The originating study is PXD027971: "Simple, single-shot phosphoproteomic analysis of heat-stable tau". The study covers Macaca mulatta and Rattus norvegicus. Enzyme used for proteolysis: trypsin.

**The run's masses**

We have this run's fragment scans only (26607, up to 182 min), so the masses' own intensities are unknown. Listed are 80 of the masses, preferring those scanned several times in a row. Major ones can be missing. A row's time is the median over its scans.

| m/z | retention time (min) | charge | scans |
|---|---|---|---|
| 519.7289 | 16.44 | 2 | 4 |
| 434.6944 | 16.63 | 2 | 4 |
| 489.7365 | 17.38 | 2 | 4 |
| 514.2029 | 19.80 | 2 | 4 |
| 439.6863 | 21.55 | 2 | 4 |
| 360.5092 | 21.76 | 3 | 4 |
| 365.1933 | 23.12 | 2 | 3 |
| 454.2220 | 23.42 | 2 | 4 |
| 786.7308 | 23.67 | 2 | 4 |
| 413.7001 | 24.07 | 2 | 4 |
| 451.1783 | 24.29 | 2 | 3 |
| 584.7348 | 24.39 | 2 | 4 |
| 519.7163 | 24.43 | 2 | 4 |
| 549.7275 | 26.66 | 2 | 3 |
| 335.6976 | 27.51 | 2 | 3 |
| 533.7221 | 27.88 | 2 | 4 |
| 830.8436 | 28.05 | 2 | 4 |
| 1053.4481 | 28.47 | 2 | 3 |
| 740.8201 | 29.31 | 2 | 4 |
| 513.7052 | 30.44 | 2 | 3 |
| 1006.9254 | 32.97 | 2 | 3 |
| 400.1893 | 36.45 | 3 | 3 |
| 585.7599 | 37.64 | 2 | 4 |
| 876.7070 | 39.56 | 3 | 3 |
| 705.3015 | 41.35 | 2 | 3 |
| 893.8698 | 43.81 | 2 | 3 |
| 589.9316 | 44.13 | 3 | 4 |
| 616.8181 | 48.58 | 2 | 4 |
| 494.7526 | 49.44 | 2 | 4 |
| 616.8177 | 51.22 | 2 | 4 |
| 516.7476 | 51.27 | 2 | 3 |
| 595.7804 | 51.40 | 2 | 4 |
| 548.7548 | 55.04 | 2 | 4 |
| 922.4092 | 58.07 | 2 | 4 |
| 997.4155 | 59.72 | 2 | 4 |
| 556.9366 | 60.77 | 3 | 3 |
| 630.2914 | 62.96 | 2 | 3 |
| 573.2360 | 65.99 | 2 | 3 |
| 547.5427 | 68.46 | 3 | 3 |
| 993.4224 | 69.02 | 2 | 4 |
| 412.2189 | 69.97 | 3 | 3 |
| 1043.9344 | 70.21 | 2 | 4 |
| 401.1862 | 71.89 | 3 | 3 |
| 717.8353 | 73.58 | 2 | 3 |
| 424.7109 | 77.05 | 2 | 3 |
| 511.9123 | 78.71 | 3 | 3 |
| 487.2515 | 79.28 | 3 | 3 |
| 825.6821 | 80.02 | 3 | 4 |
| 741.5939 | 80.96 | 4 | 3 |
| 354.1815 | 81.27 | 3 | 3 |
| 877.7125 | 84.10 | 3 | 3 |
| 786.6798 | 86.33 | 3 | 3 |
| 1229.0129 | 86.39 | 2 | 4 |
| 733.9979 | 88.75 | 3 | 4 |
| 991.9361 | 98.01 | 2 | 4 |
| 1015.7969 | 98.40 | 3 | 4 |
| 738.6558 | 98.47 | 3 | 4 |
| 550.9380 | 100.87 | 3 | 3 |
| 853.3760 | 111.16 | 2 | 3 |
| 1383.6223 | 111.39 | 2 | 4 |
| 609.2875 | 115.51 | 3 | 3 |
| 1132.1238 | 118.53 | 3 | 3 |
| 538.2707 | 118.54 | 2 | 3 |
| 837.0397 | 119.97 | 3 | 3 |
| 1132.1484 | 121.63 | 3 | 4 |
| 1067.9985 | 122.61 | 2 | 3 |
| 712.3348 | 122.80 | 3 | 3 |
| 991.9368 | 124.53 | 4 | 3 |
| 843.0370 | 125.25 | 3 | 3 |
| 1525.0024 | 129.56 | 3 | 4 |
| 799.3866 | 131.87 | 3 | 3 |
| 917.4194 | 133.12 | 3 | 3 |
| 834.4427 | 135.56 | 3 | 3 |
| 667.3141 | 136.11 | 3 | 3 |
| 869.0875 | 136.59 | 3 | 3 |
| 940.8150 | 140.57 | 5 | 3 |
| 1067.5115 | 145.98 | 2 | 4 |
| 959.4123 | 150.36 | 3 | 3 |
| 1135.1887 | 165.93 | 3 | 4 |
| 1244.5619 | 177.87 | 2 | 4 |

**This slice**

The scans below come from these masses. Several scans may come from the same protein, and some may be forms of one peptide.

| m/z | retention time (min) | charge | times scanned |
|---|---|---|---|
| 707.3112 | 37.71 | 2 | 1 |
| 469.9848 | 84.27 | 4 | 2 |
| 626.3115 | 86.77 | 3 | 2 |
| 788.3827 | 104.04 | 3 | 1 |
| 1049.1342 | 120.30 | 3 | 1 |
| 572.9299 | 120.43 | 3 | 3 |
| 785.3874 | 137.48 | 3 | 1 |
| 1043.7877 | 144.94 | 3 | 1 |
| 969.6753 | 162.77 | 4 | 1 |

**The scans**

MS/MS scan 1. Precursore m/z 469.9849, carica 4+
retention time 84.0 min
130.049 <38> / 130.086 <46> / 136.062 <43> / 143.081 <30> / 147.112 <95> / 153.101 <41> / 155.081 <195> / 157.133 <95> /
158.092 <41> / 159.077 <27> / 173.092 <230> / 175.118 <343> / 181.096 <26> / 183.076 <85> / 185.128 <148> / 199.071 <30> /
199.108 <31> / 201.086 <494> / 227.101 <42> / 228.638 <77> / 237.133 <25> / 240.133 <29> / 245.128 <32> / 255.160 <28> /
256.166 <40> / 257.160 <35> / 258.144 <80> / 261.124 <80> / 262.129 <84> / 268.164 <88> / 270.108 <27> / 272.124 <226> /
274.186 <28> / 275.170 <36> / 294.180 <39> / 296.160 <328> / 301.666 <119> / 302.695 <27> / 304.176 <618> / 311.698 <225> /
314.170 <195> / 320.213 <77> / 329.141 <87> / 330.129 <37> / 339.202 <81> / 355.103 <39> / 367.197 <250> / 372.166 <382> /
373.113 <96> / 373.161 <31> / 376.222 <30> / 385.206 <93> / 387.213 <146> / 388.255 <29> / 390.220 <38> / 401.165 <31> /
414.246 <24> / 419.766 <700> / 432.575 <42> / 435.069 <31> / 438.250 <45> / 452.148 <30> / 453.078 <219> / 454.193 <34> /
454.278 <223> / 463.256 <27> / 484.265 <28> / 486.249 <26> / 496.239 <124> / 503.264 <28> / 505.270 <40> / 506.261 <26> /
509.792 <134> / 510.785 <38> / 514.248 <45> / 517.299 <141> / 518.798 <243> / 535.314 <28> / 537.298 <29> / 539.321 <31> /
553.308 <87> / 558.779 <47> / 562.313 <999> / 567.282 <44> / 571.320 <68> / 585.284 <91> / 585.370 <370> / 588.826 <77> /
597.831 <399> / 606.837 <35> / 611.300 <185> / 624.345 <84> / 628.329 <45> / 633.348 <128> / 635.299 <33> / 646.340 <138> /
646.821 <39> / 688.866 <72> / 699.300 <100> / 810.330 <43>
Proposed peptides:
1. EALAEAASES[Phospho]PRPTLVR, probability 0.99
Fragment matches: {"internal AA": 143.08, "internal AL-CO": 157.13, "y1-NH3": 158.09, "internal AS": 159.08, "a2": 173.09, "y1": 175.12, "internal PT-H2O": 181.10, "b2-H2O": 183.08, "internal AL": 185.13, "internal PT": 199.11, "b2": 201.09, "internal ALA": 256.17, "y2-NH3": 257.16, "internal AEA": 272.12, "y2": 274.19, "b3-H2O": 296.16, "b3": 314.17, "b4-H2O": 367.20, "b4": 385.21, "y7^2": 419.77, "y8-H3PO4^2": 454.28, "b5-H2O": 496.24, "y8^2": 503.26, "b5": 514.25, "y9-H3PO4^2": 518.80, "y9-H2O^2": 558.78, "y10-H3PO4^2": 562.31, "b6": 585.28, "y5": 585.37, "y11-H3PO4^2": 597.83, "y10^2": 611.30, "y12-H3PO4^2": 633.35, "y11^2": 646.82}

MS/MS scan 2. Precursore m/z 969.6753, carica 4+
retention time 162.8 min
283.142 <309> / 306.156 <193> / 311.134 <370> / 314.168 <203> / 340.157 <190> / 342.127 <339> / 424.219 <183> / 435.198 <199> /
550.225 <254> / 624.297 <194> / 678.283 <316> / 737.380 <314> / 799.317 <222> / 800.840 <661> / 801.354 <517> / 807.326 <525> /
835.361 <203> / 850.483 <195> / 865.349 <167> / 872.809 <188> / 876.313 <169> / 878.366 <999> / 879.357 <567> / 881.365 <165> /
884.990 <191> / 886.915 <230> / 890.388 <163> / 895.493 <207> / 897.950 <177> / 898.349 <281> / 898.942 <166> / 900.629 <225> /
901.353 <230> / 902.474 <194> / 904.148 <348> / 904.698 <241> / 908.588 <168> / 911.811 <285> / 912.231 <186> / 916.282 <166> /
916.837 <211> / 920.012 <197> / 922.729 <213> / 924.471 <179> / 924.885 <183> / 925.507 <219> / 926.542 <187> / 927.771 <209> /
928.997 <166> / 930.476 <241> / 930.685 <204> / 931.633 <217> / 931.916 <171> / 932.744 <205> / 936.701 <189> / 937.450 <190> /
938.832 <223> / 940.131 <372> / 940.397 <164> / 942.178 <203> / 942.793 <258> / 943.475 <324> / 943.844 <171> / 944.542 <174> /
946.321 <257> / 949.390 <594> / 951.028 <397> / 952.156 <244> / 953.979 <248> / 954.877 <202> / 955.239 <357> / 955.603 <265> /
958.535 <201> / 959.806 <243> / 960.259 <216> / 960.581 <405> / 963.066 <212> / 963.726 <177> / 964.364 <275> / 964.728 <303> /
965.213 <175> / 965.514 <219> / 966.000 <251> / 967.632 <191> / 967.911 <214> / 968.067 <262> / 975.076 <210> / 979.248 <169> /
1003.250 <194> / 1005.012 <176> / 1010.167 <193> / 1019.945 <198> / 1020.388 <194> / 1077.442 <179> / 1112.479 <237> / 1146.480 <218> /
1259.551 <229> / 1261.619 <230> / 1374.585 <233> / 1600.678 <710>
Proposed peptides:
1. YFLAELLSEPNQTENDALEPEDLS[Phospho]QAAEQDEMR, probability 0.99
Fragment matches: {"a2": 283.14, "y2": 306.16, "b2": 311.13, "internal LAE": 314.17, "internal PNQ": 340.16, "internal PED": 342.13, "b3": 424.22, "y3": 435.20, "y4": 550.23, "b5": 624.30, "y5": 678.28, "b6": 737.38, "y14-H3PO4^2": 800.84, "y6": 807.33, "y7": 878.37, "y8": 949.39, "y9": 1077.44, "y10-H3PO4": 1146.48, "y11-H3PO4": 1259.55, "y12-H3PO4": 1374.59, "y14-H3PO4": 1600.68}

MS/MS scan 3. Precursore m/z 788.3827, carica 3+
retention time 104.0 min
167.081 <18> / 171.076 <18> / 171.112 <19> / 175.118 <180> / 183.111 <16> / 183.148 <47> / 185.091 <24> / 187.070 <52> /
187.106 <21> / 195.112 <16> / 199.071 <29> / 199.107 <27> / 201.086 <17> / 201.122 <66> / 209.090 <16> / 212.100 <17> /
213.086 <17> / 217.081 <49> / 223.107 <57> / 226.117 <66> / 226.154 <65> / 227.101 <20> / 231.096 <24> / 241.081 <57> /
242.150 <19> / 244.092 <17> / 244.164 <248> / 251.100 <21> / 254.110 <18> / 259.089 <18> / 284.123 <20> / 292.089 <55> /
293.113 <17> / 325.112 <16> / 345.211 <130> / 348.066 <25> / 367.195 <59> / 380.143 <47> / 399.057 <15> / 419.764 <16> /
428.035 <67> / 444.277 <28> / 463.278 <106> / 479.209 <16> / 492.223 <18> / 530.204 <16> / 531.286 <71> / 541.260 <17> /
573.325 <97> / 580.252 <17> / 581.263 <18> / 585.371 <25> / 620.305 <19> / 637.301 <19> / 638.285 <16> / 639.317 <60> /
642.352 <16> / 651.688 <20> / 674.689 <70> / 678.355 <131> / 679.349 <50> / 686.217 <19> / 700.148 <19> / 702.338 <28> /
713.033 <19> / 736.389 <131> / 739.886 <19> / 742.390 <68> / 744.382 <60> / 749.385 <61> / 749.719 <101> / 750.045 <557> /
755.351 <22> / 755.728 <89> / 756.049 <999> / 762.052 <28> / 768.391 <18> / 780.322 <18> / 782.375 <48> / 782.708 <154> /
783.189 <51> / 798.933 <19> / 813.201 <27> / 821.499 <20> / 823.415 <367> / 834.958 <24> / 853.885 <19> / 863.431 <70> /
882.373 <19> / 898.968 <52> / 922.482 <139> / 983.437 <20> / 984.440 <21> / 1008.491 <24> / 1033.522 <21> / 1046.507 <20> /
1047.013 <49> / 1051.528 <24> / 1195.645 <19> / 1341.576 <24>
Against scan 1, this peptide measures about 486.22 Da heavier. Shared peaks include scan 1's y1, y5 and y7^2.
Proposed peptides:
1. ENS[Phospho]REALAEAASESPRPTLVR, probability 0.90
Fragment matches: {"y1": 175.12, "b2": 244.09, "y7^2": 419.76, "y8^2": 463.28, "y5": 585.37, "y12^2": 642.35, "y18^3": 651.69, "y14^2": 742.39, "p-H3PO4^3": 755.73, "p-H2O^3": 782.38, "p-NH3^3": 782.71, "y15^2": 798.93, "y7-NH3": 821.50, "y17^2": 898.97, "y19-H2O^2": 1051.53, "y11-NH3": 1195.65}

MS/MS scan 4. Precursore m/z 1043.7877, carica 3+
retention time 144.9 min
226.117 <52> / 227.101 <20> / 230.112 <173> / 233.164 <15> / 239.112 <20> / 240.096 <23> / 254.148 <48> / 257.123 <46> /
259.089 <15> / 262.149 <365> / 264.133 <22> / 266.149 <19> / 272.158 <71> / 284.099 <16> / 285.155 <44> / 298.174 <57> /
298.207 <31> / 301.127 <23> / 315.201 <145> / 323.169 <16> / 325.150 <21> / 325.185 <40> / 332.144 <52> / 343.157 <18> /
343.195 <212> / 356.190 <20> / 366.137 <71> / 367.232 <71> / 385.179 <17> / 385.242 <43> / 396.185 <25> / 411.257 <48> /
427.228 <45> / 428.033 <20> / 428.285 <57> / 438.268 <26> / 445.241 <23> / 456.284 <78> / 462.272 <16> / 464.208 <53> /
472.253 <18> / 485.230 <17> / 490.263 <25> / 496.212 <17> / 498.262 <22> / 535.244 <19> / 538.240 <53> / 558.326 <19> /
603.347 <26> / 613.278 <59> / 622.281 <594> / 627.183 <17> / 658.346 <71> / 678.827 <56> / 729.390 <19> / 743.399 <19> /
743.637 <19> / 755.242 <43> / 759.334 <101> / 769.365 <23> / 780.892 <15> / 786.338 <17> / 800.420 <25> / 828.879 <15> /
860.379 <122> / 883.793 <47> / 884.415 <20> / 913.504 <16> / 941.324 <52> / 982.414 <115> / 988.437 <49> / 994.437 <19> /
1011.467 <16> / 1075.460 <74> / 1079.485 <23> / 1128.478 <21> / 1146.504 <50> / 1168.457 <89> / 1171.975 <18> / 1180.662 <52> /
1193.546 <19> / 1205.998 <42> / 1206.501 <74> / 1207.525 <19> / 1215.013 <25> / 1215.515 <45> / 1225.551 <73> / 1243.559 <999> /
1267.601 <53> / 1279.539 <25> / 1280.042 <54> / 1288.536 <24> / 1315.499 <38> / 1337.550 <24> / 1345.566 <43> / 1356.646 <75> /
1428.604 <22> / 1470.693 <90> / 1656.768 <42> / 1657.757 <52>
Proposed peptides:
1. ASALLFS[Phospho]SDEEDQWNIPASQTHSASDSR, probability 0.60
2. ASALLFSS[Phospho]DEEDQWNIPASQTHSASDSR, probability 0.40
Localization is not certain.
Fragment matches (first sequence): {"b3": 230.11, "internal TH": 239.11, "internal SAL-H2O": 254.15, "internal EE": 259.09, "y2": 262.15, "internal SAL": 272.16, "internal WN": 301.13, "a4": 315.20, "b4-H2O": 325.19, "b4": 343.20, "internal SALL": 385.24, "a5": 428.29, "b5-H2O": 438.27, "b5": 456.28, "y4": 464.21, "internal PASQT": 485.23, "y5": 535.24, "y10^2": 538.24, "b6": 603.35, "y12-H2O^2": 613.28, "y6": 622.28, "y13^2": 678.83, "y7": 759.33, "y15^2": 828.88, "y8": 860.38, "y9": 988.44, "y10": 1075.46, "y19^2": 1079.49, "y20-NH3^2": 1128.48, "y11": 1146.50, "y21-NH3^2": 1171.98, "y22-H3PO4^2": 1215.01, "y22-H3PO4^2 13C": 1215.52, "y12-H2O": 1225.55, "y12": 1243.56, "y23-H3PO4^2": 1288.54, "y23^2": 1337.55, "y13": 1356.65, "y14": 1470.69, "y15": 1656.77}

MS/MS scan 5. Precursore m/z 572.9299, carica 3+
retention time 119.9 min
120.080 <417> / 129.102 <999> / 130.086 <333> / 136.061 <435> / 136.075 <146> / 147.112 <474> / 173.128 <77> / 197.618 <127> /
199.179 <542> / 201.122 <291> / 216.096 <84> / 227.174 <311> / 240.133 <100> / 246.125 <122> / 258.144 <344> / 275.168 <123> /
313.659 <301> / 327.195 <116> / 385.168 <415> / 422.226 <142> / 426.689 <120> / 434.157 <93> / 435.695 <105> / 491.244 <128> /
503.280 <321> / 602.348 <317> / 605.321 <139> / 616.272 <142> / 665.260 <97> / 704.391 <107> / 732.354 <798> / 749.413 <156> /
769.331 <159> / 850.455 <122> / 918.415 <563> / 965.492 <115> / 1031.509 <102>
Proposed peptides:
1. RQHS[Phospho]YDTFVDLQK, probability 0.99
Fragment matches: {"F immonium": 120.08, "y1-H2O": 129.10, "y1-NH3": 130.09, "Y immonium": 136.08, "y1": 147.11, "b4-H3PO4^2": 246.13, "y2-NH3": 258.14, "y2": 275.17, "b6-H3PO4^2": 385.17, "b3": 422.23, "b6^2": 434.16, "b7-H3PO4^2": 435.70, "b4-H3PO4": 491.24, "y4": 503.28, "y5": 602.35, "b10-H3PO4^2": 616.27, "b10^2": 665.26, "y6": 749.41, "b6-H3PO4": 769.33, "y7": 850.46, "y8": 965.49}

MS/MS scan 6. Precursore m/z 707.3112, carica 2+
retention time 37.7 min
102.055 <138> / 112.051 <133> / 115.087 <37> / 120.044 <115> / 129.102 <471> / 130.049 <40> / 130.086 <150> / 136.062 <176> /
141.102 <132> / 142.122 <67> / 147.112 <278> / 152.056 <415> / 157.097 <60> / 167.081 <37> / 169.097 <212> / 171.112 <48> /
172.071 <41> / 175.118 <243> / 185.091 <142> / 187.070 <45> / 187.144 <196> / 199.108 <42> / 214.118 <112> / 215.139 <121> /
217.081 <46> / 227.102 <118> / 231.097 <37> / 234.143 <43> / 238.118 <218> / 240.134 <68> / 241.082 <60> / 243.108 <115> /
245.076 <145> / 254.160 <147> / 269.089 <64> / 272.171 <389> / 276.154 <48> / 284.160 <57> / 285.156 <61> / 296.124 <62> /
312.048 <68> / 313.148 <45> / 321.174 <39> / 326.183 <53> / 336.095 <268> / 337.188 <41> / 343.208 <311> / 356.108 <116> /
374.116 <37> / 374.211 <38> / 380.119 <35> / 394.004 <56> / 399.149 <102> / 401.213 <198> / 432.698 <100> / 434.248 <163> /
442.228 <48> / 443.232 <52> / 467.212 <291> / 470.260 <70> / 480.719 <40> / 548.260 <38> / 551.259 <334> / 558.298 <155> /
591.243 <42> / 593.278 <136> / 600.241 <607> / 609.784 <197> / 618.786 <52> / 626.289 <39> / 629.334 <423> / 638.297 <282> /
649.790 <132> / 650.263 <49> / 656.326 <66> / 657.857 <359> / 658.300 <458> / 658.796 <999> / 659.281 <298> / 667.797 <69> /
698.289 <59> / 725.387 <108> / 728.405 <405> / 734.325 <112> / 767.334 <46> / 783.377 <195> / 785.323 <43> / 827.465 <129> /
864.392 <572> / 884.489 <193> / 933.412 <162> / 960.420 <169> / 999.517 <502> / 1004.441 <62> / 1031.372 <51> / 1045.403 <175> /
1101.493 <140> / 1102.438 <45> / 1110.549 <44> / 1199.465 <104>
Proposed peptides:
1. LTPAS[Phospho]PESSSTEK, probability 0.99
Fragment matches: {"E immonium": 102.06, "y1-H2O": 129.10, "y1-NH3": 130.09, "y1": 147.11, "a2": 187.14, "b2": 215.14, "y2": 276.15, "internal PAS[Phospho]": 336.10, "y8^2": 432.70, "y9-H3PO4^2": 467.21, "y5": 551.26, "y11-H2O^2": 591.24, "y11^2": 600.24, "y6": 638.30, "y7": 767.33, "y8": 864.39, "y9-H3PO4": 933.41, "y10-H3PO4": 1004.44, "y9": 1031.37, "y11-H3PO4": 1101.49, "y10": 1102.44, "y11": 1199.47}

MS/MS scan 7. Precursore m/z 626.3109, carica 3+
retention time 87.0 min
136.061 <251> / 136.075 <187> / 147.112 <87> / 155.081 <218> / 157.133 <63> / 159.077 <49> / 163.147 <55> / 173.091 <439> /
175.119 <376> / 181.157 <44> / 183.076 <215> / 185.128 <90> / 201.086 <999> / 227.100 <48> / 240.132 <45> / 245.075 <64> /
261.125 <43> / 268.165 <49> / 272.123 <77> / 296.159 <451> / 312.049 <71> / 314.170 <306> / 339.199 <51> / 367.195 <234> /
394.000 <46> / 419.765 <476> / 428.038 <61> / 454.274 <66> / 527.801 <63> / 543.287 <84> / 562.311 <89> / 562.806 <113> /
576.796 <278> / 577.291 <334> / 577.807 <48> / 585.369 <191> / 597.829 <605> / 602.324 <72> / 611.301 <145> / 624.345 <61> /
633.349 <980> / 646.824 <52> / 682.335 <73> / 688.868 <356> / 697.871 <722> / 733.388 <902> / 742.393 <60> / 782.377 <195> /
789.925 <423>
The same neutral mass as scan 1, in a different charge state, but 3 min later. Shared peaks include that scan's b2, b3, y1, y5, y7^2, y10^2 and y11^2.
Proposed peptides:
1. EALAEAASES[Phospho]PRPTLVR, probability 0.80
2. EALAEAAS[Phospho]ESPRPTLVR, probability 0.15
Localization is not certain.
Fragment matches (first sequence): {"internal AL-CO": 157.13, "internal AS": 159.08, "a2": 173.09, "y1": 175.12, "b2-H2O": 183.08, "internal AL": 185.13, "b2": 201.09, "internal AEA": 272.12, "b3-H2O": 296.16, "b3": 314.17, "b4-H2O": 367.20, "y7^2": 419.77, "y8-H3PO4^2": 454.27, "y10-H3PO4^2": 562.31, "y5": 585.37, "y11-H3PO4^2": 597.83, "y10^2": 611.30, "y12-H3PO4^2": 633.35, "y11^2": 646.82, "y12^2": 682.34, "y13-H3PO4^2": 697.87, "y14-H3PO4^2": 733.39, "y14^2": 782.38, "y15-H3PO4^2": 789.93}

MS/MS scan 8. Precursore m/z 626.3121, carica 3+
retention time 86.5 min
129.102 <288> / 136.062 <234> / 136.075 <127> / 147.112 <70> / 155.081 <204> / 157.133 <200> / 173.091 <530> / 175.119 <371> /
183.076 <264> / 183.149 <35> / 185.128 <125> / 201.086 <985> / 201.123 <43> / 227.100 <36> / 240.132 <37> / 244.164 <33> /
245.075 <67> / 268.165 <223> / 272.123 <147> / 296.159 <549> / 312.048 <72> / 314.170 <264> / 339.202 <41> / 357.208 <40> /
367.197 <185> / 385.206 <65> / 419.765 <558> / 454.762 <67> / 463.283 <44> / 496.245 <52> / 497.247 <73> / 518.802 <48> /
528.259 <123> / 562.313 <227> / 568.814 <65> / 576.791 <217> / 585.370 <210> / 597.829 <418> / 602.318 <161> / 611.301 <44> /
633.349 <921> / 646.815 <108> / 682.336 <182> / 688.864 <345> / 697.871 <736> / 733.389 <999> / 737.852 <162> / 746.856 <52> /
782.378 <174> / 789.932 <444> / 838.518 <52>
Same neutral mass as scan 1, in a different charge state, but 3 min later. The peaks in common include scan 1's b2, b3, b4, y1, y5, y7^2, y10^2 and y11^2.
Proposed peptides:
1. EALAEAASES[Phospho]PRPTLVR, probability 0.55
2. EALAEAAS[Phospho]ESPRPTLVR, probability 0.45
Localization is not certain.
Fragment matches (first sequence): {"internal AL-CO": 157.13, "a2": 173.09, "y1": 175.12, "b2-H2O": 183.08, "internal AL": 185.13, "b2": 201.09, "internal AEA": 272.12, "b3-H2O": 296.16, "b3": 314.17, "b4-H2O": 367.20, "b4": 385.21, "y7^2": 419.77, "y9-H3PO4^2": 518.80, "y10-H3PO4^2": 562.31, "y5": 585.37, "y11-H3PO4^2": 597.83, "y10^2": 611.30, "y12-H3PO4^2": 633.35, "y11^2": 646.82, "y12^2": 682.34, "y13-H3PO4^2": 697.87, "y14-H3PO4^2": 733.39, "y13-H2O^2": 737.85, "y13^2": 746.86, "y14^2": 782.38, "y15-H3PO4^2": 789.93, "y7": 838.52}

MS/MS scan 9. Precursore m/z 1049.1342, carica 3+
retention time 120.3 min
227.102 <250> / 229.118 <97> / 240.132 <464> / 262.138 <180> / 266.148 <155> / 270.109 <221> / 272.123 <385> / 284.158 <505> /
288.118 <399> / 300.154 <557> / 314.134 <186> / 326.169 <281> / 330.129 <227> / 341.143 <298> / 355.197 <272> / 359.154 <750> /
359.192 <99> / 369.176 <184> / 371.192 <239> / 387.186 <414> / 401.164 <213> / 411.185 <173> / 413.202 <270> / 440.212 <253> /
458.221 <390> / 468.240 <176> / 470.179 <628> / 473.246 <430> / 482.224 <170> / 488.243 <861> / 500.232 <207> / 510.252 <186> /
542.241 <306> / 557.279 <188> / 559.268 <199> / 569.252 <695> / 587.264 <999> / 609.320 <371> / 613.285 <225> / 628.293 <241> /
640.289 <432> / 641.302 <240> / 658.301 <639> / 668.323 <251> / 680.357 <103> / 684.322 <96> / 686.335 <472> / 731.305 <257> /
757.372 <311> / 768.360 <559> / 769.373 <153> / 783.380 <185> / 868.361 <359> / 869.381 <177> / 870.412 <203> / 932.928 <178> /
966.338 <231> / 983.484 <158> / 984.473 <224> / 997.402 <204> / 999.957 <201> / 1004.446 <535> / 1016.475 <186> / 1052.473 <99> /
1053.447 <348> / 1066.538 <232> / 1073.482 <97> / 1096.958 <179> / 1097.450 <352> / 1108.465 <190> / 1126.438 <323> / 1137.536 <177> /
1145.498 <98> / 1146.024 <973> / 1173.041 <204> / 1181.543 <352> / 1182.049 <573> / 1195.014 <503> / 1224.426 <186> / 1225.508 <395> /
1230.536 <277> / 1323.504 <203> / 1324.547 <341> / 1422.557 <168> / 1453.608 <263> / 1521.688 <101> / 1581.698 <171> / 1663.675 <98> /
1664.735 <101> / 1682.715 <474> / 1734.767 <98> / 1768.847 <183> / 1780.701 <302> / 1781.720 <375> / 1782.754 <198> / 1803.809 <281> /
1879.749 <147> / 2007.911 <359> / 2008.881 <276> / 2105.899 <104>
Proposed peptides: unassigned

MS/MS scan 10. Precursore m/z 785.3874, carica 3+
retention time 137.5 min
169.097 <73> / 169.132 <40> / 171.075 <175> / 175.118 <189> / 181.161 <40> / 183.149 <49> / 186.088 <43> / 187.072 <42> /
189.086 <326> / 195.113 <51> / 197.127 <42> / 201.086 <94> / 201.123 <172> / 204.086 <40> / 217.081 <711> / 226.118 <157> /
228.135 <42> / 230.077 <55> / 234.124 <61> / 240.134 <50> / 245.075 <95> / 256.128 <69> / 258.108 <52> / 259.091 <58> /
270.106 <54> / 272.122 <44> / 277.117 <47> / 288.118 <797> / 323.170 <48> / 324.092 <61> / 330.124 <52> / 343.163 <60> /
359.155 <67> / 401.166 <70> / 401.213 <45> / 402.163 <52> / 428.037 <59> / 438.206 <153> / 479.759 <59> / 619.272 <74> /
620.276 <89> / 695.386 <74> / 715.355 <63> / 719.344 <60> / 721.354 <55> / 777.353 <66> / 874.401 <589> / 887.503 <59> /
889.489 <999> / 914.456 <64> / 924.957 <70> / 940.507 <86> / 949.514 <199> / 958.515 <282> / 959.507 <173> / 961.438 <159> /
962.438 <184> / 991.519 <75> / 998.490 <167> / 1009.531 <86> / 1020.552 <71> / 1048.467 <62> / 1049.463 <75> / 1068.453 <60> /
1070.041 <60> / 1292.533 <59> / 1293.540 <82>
Proposed peptides:
1. SEAAPASLEGGSLKS[Phospho]PPPFLYR, probability 0.90
Fragment matches: {"internal AP": 169.10, "y1": 175.12, "internal EG": 187.07, "a2": 189.09, "internal PP": 195.11, "internal EA": 201.09, "internal SL": 201.12, "b2": 217.08, "internal AAP": 240.13, "internal PAS": 256.13, "b3-H2O": 270.11, "internal EAA": 272.12, "b3": 288.12, "b4": 359.16, "y8-H3PO4^2": 479.76, "y5": 695.39, "y7": 889.49, "y16^2": 914.46, "y18-H3PO4^2": 949.51, "y8-H3PO4": 958.52, "y18^2": 998.49, "y20-H3PO4^2": 1020.55}

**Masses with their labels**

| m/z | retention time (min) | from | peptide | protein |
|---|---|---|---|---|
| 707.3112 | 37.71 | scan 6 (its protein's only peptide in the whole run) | LTPAS[Phospho]PESSSTEK | Sequestosome-1 (G7MUJ2) (rests on one peptide) |
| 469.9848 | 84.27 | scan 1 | EALAEAASES[Phospho]PRPTLVR | NHERF1 |
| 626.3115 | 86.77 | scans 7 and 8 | EALAEAASES[Phospho]PRPTLVR (site uncertain) | NHERF1 |
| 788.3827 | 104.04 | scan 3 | ENS[Phospho]REALAEAASESPRPTLVR | NHERF1 |
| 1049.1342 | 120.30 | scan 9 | unassigned | - |
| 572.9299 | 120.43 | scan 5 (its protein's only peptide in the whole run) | RQHS[Phospho]YDTFVDLQK | Grin2b (rests on one peptide) |
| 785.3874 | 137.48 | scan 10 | SEAAPASLEGGSLKS[Phospho]PPPFLYR | SSH1 |
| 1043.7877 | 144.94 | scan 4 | ASALLFS[Phospho]SDEEDQWNIPASQTHSASDSR (site uncertain) | FAM21/CAPZIP domain-containing protein (F7FAX7) |
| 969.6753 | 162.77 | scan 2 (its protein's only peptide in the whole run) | YFLAELLSEPNQTENDALEPEDLS[Phospho]QAAEQDEMR | SST (rests on one peptide) |

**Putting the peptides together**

- Scans 1, 3, 7 and 8: 2 peptides of Na(+)/H(+) exchange regulatory cofactor NHE-RF1 (NHERF1, F6TPX1). These scans cover residues 296-316 of its 387 residues.